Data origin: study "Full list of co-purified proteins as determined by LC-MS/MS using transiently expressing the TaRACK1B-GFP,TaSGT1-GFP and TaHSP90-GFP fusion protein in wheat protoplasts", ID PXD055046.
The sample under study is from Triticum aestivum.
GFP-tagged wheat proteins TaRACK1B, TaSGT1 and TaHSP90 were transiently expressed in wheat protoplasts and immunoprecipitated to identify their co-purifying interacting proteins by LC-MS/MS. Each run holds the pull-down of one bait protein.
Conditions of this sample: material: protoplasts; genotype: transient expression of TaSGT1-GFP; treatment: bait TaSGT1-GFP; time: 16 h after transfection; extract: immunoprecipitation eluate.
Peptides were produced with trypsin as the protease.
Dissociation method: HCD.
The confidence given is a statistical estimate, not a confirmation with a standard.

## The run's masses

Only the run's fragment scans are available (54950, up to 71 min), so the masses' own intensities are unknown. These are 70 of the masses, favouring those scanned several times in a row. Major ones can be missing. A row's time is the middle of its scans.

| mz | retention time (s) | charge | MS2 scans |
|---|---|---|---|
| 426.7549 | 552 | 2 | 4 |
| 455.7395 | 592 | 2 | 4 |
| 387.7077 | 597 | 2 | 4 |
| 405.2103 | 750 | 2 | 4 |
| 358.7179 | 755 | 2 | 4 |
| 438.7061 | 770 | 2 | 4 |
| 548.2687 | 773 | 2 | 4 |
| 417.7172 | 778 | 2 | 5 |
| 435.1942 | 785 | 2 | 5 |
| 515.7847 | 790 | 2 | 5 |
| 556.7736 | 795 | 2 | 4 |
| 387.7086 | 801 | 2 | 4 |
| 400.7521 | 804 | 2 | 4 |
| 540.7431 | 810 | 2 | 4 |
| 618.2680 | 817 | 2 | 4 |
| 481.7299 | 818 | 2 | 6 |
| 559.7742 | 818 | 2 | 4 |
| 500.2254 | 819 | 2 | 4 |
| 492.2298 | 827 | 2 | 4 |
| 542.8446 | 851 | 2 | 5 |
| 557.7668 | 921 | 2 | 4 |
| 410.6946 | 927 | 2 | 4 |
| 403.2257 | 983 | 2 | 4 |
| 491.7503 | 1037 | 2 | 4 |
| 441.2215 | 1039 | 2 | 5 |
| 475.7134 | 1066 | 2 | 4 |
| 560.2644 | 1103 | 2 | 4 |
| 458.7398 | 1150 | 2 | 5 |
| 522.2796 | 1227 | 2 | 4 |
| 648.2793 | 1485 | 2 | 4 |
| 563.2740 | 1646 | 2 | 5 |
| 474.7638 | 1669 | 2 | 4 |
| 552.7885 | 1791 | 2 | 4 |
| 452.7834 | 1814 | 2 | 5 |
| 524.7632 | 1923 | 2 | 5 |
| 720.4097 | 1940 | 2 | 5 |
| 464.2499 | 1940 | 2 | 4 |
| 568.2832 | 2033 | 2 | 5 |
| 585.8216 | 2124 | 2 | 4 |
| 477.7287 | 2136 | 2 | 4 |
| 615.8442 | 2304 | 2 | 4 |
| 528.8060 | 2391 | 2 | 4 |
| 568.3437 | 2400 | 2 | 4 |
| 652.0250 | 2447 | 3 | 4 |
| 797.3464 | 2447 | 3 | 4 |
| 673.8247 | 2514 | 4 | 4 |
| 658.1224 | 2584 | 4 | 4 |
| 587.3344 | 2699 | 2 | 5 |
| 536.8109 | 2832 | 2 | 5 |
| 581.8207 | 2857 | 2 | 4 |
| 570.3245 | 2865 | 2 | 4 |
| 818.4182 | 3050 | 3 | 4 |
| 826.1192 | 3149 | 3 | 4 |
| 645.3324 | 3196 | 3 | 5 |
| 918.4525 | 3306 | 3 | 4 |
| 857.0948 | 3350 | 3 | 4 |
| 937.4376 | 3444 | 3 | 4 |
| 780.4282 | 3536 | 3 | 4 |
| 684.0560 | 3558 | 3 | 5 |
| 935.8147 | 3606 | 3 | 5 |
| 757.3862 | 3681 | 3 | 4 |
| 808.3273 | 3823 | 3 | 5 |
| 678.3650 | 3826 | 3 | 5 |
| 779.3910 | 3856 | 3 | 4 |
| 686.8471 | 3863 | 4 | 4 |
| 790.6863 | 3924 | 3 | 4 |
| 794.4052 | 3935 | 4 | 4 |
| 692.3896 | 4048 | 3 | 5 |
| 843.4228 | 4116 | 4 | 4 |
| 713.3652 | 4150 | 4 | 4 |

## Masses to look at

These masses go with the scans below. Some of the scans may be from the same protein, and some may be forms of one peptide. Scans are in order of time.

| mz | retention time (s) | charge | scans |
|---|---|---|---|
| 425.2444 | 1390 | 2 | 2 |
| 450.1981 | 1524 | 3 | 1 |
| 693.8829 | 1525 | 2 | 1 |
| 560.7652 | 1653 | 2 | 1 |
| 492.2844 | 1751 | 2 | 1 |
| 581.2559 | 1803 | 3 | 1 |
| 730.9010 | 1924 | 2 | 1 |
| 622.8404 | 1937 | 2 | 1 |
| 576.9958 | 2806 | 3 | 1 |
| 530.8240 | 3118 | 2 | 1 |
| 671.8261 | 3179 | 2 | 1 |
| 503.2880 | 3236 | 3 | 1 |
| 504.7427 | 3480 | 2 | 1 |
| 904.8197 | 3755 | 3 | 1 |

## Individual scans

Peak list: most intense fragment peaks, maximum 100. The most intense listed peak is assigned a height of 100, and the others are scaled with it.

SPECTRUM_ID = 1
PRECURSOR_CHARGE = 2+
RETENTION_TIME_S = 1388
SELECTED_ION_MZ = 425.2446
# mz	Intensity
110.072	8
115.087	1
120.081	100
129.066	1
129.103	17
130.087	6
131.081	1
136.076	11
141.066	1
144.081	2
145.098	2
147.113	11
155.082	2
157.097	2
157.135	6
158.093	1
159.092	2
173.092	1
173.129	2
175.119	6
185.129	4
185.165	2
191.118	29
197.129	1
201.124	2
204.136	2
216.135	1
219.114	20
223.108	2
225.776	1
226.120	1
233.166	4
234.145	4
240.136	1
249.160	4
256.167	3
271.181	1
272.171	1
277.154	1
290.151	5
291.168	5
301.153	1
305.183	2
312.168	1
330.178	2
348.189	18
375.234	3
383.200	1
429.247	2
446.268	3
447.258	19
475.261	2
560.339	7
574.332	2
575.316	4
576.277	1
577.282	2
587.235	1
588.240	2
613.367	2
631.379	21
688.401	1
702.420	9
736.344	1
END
Identified fragments:
* 120.081 = immonium F
* 129.103 = y1-H2O
* 130.087 = y1-NH3
* 147.113 = y1
* 191.118 = a2
* 216.135 = y2-H2O
* 219.114 = b2
* 234.145 = y2
* 290.151 = b3
* 291.168 = y3
* 330.178 = y4-H2O
* 348.189 = y4
* 560.339 = y6
* 613.367 = y7-H2O
* 631.379 = y7
* 702.420 = y8
Leading candidate: FAAVLGGSK
ID confidence: strong
Could also be: FAALVGGSK - very weak

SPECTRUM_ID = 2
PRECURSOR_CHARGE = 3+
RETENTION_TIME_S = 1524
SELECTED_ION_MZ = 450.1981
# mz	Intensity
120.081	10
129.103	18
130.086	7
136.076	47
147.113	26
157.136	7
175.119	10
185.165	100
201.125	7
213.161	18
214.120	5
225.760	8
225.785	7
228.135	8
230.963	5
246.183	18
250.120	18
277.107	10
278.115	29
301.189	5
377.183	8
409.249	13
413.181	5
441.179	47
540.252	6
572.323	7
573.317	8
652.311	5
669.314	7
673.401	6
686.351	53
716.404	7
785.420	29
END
Identified fragments: nothing assigned
Leading candidate: no confident match

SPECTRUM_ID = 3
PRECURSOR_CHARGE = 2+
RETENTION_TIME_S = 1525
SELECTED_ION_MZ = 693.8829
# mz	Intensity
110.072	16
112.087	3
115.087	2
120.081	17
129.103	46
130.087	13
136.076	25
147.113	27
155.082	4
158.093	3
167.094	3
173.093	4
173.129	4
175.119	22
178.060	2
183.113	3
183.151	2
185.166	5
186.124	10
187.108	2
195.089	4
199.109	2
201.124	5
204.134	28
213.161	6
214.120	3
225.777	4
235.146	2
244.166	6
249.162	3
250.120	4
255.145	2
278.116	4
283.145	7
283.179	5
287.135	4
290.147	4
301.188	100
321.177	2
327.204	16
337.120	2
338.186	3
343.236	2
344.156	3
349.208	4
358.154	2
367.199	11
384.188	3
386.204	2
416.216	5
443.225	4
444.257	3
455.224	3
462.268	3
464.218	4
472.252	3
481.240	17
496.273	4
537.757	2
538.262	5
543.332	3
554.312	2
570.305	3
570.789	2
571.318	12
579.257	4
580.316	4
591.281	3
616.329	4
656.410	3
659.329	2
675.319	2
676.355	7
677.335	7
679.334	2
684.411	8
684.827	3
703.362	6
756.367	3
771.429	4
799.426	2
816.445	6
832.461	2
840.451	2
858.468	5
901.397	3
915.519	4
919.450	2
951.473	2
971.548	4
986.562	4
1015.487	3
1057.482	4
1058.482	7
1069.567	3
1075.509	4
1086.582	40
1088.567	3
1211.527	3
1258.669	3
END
Identified fragments:
* 129.103 = y1-H2O
* 130.087 = y1-NH3
* 147.113 = y1
* 155.082 = internal PG
* 173.129 = internal LS-CO
* 183.113 = internal LS-H2O
* 185.166 = internal VL-CO
* 186.124 = b2
* 187.108 = y2-NH3
* 201.124 = internal LS
* 204.134 = y2
* 213.161 = internal VL
* 255.145 = b3-H2O
* 283.179 = y3-H2O
* 287.135 = internal SQA
* 301.188 = y3
* 344.156 = internal GSQA
* 384.188 = b4-NH3
* 386.204 = internal SQAV
* 416.216 = y4
* 444.257 = a5
* 455.224 = b5-NH3
* 472.252 = b5
* 571.318 = b6
* 616.329 = y6
* 656.410 = a7
* 684.411 = b7
* 703.362 = y7
* 771.429 = b8
* 799.426 = y8-NH3
* 816.445 = y8
* 840.451 = b9-H2O
* 858.468 = b9
* 915.519 = y9
* 971.548 = b10
* 986.562 = y10
* 1069.567 = b11-NH3
* 1086.582 = b11
* 1258.669 = y13
Leading candidate: KGSQAVLSSLDPGK
ID confidence: very strong

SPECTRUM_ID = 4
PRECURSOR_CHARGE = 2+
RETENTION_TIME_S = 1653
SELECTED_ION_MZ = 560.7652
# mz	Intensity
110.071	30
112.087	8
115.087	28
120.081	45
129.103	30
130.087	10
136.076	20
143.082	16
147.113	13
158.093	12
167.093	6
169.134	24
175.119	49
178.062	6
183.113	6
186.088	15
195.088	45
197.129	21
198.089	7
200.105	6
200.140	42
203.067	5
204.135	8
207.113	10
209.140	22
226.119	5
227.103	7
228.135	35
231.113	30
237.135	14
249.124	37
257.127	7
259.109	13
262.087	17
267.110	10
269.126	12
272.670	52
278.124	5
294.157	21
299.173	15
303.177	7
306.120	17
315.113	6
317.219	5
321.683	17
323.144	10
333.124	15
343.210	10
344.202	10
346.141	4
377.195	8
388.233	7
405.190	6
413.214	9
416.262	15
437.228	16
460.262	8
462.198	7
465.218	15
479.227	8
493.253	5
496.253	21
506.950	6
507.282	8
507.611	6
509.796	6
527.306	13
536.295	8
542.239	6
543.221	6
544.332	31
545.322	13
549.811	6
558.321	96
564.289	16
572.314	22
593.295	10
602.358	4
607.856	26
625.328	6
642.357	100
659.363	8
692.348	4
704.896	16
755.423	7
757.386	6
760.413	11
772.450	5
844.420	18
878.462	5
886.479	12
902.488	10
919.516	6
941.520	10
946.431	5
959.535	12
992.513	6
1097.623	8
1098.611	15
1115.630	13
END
Identified fragments: nothing assigned
Leading candidate: none found

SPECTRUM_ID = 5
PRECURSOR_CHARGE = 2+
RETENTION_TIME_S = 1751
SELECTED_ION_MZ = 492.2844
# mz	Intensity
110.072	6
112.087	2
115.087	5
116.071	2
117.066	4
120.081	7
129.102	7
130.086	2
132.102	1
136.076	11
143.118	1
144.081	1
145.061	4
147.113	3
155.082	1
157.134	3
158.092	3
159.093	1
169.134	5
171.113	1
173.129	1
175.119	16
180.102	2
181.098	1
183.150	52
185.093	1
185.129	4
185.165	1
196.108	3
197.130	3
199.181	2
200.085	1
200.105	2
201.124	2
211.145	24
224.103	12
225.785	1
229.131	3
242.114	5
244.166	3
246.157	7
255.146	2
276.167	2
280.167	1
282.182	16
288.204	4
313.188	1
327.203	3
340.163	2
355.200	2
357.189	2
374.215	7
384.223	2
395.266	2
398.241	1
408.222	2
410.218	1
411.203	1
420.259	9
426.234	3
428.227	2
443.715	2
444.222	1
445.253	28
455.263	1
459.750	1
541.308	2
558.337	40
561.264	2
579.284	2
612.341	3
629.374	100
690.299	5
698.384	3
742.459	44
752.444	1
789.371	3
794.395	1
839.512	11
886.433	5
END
Identified fragments:
* 112.087 = immonium R-NH3
* 117.066 = a2
* 145.061 = b2
* 157.134 = internal LA-CO
* 158.092 = y1-NH3
* 175.119 = y1
* 183.150 = internal PL-CO
* 185.093 = internal SP
* 185.129 = internal LA
* 200.105 = internal AQ
* 211.145 = internal PL
* 224.103 = b3-H2O
* 229.131 = y2-NH3
* 242.114 = b3
* 246.157 = y2
* 282.182 = internal PLA
* 313.188 = internal LAQ
* 327.203 = a4
* 355.200 = b4
* 357.189 = y3-NH3
* 374.215 = y3
* 384.223 = internal ALAQ
* 395.266 = internal PLAL
* 398.241 = a5
* 408.222 = b5-H2O
* 420.259 = y8++
* 426.234 = b5
* 428.227 = y4-NH3
* 445.253 = y4
* 455.263 = y9-NH3++
* 541.308 = y5-NH3
* 558.337 = y5
* 629.374 = y6
* 742.459 = y7
* 839.512 = y8
Leading candidate: GSPLALAQAR
ID confidence: very strong

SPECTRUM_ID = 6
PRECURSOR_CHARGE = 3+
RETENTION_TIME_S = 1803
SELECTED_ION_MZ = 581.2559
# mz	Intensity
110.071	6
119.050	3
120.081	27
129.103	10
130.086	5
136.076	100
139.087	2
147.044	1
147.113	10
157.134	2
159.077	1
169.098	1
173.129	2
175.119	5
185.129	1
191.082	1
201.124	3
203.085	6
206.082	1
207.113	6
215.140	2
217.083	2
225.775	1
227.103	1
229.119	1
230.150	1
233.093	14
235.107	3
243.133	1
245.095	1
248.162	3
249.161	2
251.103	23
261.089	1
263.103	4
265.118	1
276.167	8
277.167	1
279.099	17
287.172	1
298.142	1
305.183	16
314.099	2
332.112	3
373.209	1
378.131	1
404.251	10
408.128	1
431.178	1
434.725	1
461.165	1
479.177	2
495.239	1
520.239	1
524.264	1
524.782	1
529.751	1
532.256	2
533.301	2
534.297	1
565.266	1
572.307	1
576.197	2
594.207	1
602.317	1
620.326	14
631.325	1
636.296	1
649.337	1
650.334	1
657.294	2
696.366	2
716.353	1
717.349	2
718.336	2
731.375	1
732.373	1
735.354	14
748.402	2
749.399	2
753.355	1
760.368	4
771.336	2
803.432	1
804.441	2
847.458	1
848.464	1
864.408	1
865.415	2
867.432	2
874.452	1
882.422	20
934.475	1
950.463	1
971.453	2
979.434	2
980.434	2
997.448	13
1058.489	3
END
Identified fragments:
* 110.071 = immonium H
* 136.076 = immonium Y
* 175.119 = y1
* 276.167 = y2
* 408.128 = b3
* 520.239 = y4
* 529.751 = y9++
* 657.294 = y5
* 771.336 = y6
* 971.453 = y8
* 1058.489 = y9
Leading candidate: M[+15.9949]MEYLSSLNHEDTR
ID confidence: weak
Could also be: MM[+15.9949]EYLSSLNHEDTR - very weak
Probably co-isolated: YDFDSEVGTK (2+, m/z 580.76): y1 147.113, y2 248.162, b2 279.099, y3 305.183, y4 404.251, y6 620.326, y7 735.354, y8 882.422, y9 997.448

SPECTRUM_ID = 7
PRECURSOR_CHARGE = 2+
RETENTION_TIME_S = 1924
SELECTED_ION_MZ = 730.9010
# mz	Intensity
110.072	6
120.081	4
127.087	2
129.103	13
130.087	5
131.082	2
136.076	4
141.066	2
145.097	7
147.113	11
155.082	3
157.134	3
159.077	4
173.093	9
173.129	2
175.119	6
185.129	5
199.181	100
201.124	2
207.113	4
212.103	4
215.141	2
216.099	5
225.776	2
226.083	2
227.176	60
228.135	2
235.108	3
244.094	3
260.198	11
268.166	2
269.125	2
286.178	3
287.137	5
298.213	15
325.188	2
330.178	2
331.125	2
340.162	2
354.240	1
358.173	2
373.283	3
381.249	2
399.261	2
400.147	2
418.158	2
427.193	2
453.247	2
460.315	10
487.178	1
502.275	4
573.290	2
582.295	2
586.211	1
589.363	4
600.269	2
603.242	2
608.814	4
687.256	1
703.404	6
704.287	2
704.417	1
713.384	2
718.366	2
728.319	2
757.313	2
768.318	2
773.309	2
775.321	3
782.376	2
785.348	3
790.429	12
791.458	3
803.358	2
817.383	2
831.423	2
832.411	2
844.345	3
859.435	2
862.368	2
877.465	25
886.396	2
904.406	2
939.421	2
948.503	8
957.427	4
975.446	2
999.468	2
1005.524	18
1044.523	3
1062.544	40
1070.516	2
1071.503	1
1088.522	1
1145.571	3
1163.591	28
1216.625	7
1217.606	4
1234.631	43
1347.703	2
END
Identified fragments:
* 129.103 = y1-H2O
* 130.087 = y1-NH3
* 131.082 = internal TG-CO
* 141.066 = internal TG-H2O
* 145.097 = internal AT-CO
* 147.113 = y1
* 155.082 = internal AT-H2O
* 157.134 = internal IA-CO
* 159.077 = internal TG
* 173.093 = internal AT
* 173.129 = internal SI-CO
* 185.129 = internal IA
* 199.181 = a2
* 201.124 = internal SI
* 216.099 = internal TGG
* 226.083 = internal NE-H2O
* 227.176 = b2
* 244.094 = internal NE
* 260.198 = y2
* 268.166 = internal IAT-H2O
* 286.178 = internal IAT
* 287.137 = internal ATGG
* 298.213 = b3
* 331.125 = internal SNE
* 373.283 = y3
* 381.249 = b4-H2O
* 399.261 = b4
* 418.158 = internal SSNE
* 460.315 = y4
* 573.290 = y12-H2O++
* 582.295 = y12++
* 589.363 = y5
* 608.814 = y13-H2O++
* 703.404 = y6
* 790.429 = y7
* 877.465 = y8
* 948.503 = y9
* 1005.524 = y10
* 1062.544 = y11
* 1070.516 = b12-H2O
* 1071.503 = b12-NH3
* 1088.522 = b12
* 1163.591 = y12
* 1216.625 = y13-H2O
* 1217.606 = y13-NH3
* 1234.631 = y13
* 1347.703 = y14
Leading candidate: IIATGGASSNESILK
ID confidence: very strong

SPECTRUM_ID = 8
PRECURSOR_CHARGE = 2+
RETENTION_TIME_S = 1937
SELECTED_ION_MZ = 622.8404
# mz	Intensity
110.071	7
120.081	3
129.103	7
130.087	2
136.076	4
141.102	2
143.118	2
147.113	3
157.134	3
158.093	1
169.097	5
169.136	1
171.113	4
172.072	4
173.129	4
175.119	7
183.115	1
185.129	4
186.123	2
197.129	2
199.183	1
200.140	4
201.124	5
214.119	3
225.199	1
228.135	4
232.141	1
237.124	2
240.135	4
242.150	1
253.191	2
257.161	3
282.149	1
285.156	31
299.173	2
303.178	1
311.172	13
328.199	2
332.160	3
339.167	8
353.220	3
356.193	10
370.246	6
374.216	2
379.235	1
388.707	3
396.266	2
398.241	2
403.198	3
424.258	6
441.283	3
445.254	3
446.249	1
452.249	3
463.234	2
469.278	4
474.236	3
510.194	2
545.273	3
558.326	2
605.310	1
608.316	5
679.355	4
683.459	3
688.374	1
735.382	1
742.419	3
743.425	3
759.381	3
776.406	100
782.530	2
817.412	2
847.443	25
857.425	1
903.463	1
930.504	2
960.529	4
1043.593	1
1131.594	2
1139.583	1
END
Identified fragments:
* 136.076 = immonium Y
* 141.102 = internal AP-CO
* 143.118 = a2
* 157.134 = internal LA-CO
* 158.093 = y1-NH3
* 169.097 = internal AP
* 171.113 = b2
* 172.072 = internal GN
* 175.119 = y1
* 185.129 = internal LA
* 200.140 = internal NL-CO
* 214.119 = internal AAA
* 228.135 = internal NL
* 232.141 = y2
* 240.135 = internal APA
* 257.161 = a3
* 285.156 = b3
* 299.173 = internal NLA
* 303.178 = y3
* 332.160 = internal PAY
* 353.220 = internal LAPA
* 356.193 = internal GNLA
* 370.246 = a4
* 374.216 = y4
* 388.707 = y8++
* 398.241 = b4
* 403.198 = internal APAY
* 441.283 = a5
* 445.254 = y5
* 452.249 = b5-NH3
* 469.278 = b5
* 474.236 = internal PAYAA
* 545.273 = internal PAYAAA
* 608.316 = y6
* 679.355 = y7
* 759.381 = y8-NH3
* 776.406 = y8
* 847.443 = y9
* 960.529 = y10
* 1131.594 = y12
Leading candidate: LGNLAPAYAAAGR
ID confidence: very strong

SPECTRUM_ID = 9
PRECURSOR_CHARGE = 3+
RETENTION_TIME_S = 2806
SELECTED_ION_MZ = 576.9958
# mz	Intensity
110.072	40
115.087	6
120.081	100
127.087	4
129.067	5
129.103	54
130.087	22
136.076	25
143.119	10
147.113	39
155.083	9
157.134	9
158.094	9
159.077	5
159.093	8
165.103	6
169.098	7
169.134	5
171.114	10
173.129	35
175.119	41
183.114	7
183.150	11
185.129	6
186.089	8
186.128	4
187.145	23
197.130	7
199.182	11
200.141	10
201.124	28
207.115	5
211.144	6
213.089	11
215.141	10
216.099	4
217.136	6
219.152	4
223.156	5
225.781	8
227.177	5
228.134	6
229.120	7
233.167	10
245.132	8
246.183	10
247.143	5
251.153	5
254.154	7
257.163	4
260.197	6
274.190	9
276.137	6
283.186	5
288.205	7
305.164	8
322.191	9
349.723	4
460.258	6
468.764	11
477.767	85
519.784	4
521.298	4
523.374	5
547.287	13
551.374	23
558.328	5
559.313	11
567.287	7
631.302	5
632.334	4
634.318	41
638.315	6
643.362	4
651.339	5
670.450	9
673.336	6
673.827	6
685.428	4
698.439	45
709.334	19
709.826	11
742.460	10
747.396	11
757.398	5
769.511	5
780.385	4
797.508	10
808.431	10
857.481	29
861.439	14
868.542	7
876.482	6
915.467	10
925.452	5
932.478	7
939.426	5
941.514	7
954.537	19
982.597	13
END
Identified fragments:
* 120.081 = immonium F
* 127.087 = b2-NH3++
* 158.094 = y1-NH3
* 175.119 = y1
* 257.163 = y2-NH3
* 274.190 = y2
* 349.723 = b6++
* 460.258 = y4
* 523.374 = a5
* 547.287 = y5
* 551.374 = b5
* 634.318 = y6
* 698.439 = b6
* 747.396 = y7
* 769.511 = a7
* 797.508 = b7
* 861.439 = y8
* 868.542 = b8
* 915.467 = y9-NH3
* 932.478 = y9
* 982.597 = b9
Leading candidate: RIPALFVANISSGEVR
ID confidence: very strong

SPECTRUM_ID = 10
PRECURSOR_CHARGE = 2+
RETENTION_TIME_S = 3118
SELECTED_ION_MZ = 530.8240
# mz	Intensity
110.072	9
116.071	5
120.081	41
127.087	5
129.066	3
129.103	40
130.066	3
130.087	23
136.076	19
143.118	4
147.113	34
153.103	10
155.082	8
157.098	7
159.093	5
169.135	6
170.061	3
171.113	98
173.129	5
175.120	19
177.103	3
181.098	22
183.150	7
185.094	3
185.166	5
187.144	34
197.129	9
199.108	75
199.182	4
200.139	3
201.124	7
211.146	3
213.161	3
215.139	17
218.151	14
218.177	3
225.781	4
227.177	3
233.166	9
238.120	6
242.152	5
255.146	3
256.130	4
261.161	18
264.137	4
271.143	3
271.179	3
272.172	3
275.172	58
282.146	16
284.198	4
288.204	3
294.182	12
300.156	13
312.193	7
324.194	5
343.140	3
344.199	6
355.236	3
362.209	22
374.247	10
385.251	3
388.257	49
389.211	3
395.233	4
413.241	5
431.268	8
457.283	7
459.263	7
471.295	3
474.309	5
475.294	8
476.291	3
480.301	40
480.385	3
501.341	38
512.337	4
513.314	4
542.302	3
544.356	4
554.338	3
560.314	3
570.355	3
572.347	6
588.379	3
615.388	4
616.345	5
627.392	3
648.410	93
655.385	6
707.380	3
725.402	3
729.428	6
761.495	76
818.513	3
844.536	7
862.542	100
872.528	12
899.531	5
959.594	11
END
Identified fragments:
* 120.081 = immonium F
* 129.066 = internal GA
* 129.103 = y1-H2O
* 130.087 = y1-NH3
* 147.113 = y1
* 171.113 = a2
* 181.098 = b2-H2O
* 187.144 = internal TL-CO
* 197.129 = internal TL-H2O
* 199.108 = b2
* 199.182 = internal LL-CO
* 200.139 = y2-H2O
* 201.124 = y2-NH3
* 215.139 = internal TL
* 218.151 = y2
* 227.177 = internal LL
* 233.166 = internal LF-CO
* 242.152 = internal LGA
* 261.161 = internal LF
* 275.172 = y3
* 282.146 = b3-H2O
* 284.198 = internal LLG
* 294.182 = internal PTL-H2O
* 300.156 = b3
* 312.193 = internal PTL
* 344.199 = internal TLF-H2O
* 355.236 = internal LLGA
* 362.209 = internal TLF
* 374.247 = internal LFL
* 388.257 = y4
* 395.233 = b4-H2O
* 413.241 = b4
* 431.268 = internal FLLG
* 459.263 = internal PTLF
* 471.295 = y9-H2O++
* 475.294 = internal TLFL
* 480.301 = y9++
* 501.341 = y5
* 542.302 = b5-H2O
* 560.314 = b5
* 572.347 = internal PTLFL
* 648.410 = y6
* 655.385 = b6-H2O
* 761.495 = y7
* 844.536 = y8-H2O
* 862.542 = y8
* 959.594 = y9
Leading candidate: TPTLFLLGAK
ID confidence: very strong

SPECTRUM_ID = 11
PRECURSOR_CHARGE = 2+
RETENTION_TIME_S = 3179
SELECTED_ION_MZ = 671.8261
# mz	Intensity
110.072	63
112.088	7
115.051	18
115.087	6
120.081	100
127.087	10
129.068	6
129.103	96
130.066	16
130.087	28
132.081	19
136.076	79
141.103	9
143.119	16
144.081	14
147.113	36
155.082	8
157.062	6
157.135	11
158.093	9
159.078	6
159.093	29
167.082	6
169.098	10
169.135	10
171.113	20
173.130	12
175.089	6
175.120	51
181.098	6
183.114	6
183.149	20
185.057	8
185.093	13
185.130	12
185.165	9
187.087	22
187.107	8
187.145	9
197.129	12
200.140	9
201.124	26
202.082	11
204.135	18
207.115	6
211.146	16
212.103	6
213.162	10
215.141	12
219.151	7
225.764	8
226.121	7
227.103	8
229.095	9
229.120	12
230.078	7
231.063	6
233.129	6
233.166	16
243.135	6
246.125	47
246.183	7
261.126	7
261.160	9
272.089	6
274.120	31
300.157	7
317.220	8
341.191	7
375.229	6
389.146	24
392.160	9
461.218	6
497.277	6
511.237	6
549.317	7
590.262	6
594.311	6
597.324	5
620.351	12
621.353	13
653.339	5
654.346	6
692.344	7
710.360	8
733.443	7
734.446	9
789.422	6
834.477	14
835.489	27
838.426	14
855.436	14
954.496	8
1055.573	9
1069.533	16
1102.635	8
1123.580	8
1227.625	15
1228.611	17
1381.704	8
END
Identified fragments:
* 120.081 = immonium F
* 129.103 = y1-H2O
* 130.087 = y1-NH3
* 136.076 = immonium Y
* 147.113 = y1
* 159.093 = immonium W
* 187.107 = y2-NH3
* 204.135 = y2
* 246.125 = a2
* 274.120 = b2
* 317.220 = y3
* 389.146 = b3
* 392.160 = internal NNY
* 855.436 = y7
* 954.496 = y8
* 1069.533 = y9
Leading candidate: SWDVFNNYIGK
ID confidence: very strong

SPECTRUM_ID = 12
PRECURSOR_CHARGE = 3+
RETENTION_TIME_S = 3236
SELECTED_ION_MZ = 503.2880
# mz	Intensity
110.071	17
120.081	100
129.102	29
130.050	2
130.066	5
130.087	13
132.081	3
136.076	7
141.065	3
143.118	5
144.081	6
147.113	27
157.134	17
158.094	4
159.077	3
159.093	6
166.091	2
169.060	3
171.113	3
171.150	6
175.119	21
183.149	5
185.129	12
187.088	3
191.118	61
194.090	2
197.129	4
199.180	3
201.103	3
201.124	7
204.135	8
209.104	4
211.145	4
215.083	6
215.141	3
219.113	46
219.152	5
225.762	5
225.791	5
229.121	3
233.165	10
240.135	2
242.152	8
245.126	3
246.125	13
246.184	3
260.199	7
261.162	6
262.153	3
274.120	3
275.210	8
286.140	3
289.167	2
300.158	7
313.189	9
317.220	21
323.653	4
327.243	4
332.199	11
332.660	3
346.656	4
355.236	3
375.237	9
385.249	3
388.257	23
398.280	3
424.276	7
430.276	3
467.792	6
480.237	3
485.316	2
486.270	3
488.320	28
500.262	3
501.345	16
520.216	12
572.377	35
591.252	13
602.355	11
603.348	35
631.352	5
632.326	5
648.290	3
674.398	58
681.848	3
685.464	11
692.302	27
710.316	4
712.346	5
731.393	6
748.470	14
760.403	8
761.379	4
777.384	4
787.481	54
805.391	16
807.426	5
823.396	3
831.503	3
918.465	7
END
Identified fragments:
* 110.071 = immonium H
* 129.102 = y1-H2O
* 130.087 = y1-NH3
* 147.113 = y1
* 159.077 = a2
* 169.060 = b2-H2O
* 242.152 = internal LAG
* 260.199 = y2
* 313.189 = internal ALAG
* 317.220 = y3
* 346.656 = b7-H2O++
* 355.236 = internal LAGL
* 388.257 = y4
* 501.345 = y5
* 520.216 = b5-H2O
* 572.377 = y6
* 591.252 = b6-H2O
* 685.464 = y7
* 692.302 = b7-H2O
* 710.316 = b7
* 805.391 = b8-H2O
* 823.396 = b8
* 918.465 = b9-H2O
Leading candidate: EGDVHATLLALAGLK
ID confidence: very strong

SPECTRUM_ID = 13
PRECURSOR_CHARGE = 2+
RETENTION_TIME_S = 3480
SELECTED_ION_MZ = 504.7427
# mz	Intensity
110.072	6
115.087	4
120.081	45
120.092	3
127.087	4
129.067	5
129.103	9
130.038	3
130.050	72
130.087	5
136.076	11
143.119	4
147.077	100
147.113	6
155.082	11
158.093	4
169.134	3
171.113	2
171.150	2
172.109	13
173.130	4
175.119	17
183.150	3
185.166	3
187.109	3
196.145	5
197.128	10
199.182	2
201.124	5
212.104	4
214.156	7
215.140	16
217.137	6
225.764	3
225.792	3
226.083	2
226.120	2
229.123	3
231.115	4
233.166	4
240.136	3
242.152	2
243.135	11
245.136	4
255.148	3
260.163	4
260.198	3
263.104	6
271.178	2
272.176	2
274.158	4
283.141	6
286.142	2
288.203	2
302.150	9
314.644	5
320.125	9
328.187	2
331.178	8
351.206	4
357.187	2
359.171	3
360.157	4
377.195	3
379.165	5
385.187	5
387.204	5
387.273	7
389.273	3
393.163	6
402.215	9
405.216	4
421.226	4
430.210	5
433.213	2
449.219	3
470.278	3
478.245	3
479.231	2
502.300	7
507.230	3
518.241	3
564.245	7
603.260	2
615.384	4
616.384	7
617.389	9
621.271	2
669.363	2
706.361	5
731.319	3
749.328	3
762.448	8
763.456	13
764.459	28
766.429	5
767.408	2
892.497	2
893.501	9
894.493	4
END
Identified fragments:
* 120.081 = immonium F
* 129.067 = b2
* 130.050 = y1-NH3
* 147.077 = y1
* 212.104 = internal GPG
* 226.120 = b3
* 242.152 = y2-H2O
* 243.135 = y2-NH3
* 255.148 = a4
* 260.163 = y2
* 283.141 = b4
* 286.142 = internal DGL
* 302.150 = internal PGF
* 320.125 = internal FDG
* 359.171 = internal GPGF
* 402.215 = a5
* 430.210 = b5
* 433.213 = internal FDGL
* 449.219 = internal PGFF
* 564.245 = internal PGFFD
* 621.271 = internal PGFFDG
* 731.319 = b8-H2O
* 749.328 = b8
Leading candidate: AGPGFFDGLQ
ID confidence: very strong

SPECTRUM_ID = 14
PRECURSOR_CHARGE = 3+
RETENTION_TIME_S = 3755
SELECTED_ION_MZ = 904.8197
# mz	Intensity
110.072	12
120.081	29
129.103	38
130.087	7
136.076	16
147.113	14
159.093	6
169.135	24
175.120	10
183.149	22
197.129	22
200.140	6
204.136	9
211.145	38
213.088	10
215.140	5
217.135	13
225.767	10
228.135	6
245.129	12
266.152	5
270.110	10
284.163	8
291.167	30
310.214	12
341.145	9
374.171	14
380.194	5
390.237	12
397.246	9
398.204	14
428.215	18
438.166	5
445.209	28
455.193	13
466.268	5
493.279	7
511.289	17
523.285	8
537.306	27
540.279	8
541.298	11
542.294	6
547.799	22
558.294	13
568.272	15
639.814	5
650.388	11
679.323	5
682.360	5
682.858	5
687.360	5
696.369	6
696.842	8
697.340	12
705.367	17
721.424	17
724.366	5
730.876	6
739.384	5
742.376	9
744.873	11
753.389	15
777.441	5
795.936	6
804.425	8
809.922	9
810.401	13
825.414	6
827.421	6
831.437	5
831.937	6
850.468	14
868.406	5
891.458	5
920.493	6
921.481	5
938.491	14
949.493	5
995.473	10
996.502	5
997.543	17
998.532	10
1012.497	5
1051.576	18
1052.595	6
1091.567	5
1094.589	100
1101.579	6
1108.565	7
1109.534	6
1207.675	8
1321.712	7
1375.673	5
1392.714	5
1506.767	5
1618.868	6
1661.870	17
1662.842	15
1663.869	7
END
Identified fragments:
* 120.081 = immonium F
* 129.103 = y1-H2O
* 130.087 = y1-NH3
* 147.113 = y1
* 169.135 = internal PV-CO
* 183.149 = a2
* 197.129 = internal PV
* 200.140 = internal NL-CO
* 204.136 = y2
* 211.145 = b2
* 213.088 = internal PD
* 217.135 = internal PF-CO
* 228.135 = internal NL
* 245.129 = internal PF
* 266.152 = internal PVS-H2O
* 270.110 = internal PDG
* 284.163 = internal PVS
* 291.167 = y3
* 310.214 = b3
* 341.145 = internal PDGA
* 374.171 = internal PFE
* 390.237 = y4
* 397.246 = b4
* 398.204 = internal PVSN
* 428.215 = internal PSDK
* 445.209 = internal PFEA
* 455.193 = internal PDGAN
* 493.279 = b5-H2O
* 511.289 = b5
* 537.306 = y5
* 541.298 = internal PSDKL
* 547.799 = y10++
* 558.294 = internal PFEAI
* 568.272 = internal PDGANL
* 650.388 = y6
* 687.360 = b14-H2O++
* 696.369 = b14++
* 705.367 = internal PFEAIF
* 721.424 = y7
* 744.873 = b15-NH3++
* 753.389 = b15++
* 809.922 = b16++
* 810.401 = b8
* 831.437 = y16++
* 831.937 = y16++ iso1
* 850.468 = y8
* 920.493 = b9-H2O
* 921.481 = b9-NH3
* 938.491 = b9
* 996.502 = b19++
* 997.543 = y9
* 1051.576 = b10
* 1094.589 = y10
* 1101.579 = y21++
* 1207.675 = y11
* 1321.712 = y12
* 1618.868 = b16
* 1661.870 = y16
Leading candidate: IPVSNPSDKLPDGANLPFEAIFVSGK
ID confidence: strong

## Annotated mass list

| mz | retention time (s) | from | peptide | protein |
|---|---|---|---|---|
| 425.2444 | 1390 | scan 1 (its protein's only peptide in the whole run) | FAAVLGGSK | F-box domain-containing protein (A0A9R1JW85) (rests on one peptide) |
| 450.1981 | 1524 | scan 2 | unlabelled | - |
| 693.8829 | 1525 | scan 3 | KGSQAVLSSLDPGK | Xylulose kinase (A0A9R1DYF5) |
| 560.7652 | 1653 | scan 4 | unlabelled | - |
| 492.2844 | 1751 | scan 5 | GSPLALAQAR | Porphobilinogen deaminase, chloroplastic (A0A3B6QCF8) |
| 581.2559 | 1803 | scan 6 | M[+15.9949]MEYLSSLNHEDTR (site uncertain) | Porphobilinogen deaminase, chloroplastic (A0A3B6QCF8) |
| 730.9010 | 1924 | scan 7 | IIATGGASSNESILK | Xylulose kinase (A0A9R1DYF5) |
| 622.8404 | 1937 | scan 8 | LGNLAPAYAAAGR | Xylulose kinase (A0A9R1DYF5) |
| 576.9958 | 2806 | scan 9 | RIPALFVANISSGEVR | acylaminoacyl-peptidase (A0A3B5Z1J7) |
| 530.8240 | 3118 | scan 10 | TPTLFLLGAK | acylaminoacyl-peptidase (A0A3B5Z1J7) |
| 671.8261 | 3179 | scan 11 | SWDVFNNYIGK | Xylulose kinase (A0A9R1DYF5) |
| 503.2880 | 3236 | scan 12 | EGDVHATLLALAGLK | Porphobilinogen deaminase, chloroplastic (A0A3B6QCF8) |
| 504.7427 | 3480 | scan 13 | AGPGFFDGLQ | Porphobilinogen deaminase, chloroplastic (A0A3B6QCF8) |
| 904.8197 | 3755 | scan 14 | IPVSNPSDKLPDGANLPFEAIFVSGK | acylaminoacyl-peptidase (A0A3B5Z1J7) |

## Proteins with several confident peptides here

- Scans 3, 7, 8 and 11: 4 peptides of Xylulose kinase (CFC21_015811, A0A9R1DYF5). These scans cover residues 109-122, 248-260, 358-368 and 451-465 of its 561 residues.
- Scans 5, 6, 12 and 13: 4 peptides of Porphobilinogen deaminase, chloroplastic (LOC123144012, A0A3B6QCF8). These scans cover residues 49-58, 202-216, 253-266 and 342-351 of its 351 residues.
- Scans 9, 10 and 14: 3 peptides of acylaminoacyl-peptidase (LOC123138938, A0A3B5Z1J7). These scans cover residues 277-292, 568-593 and 766-775 of its 833 residues.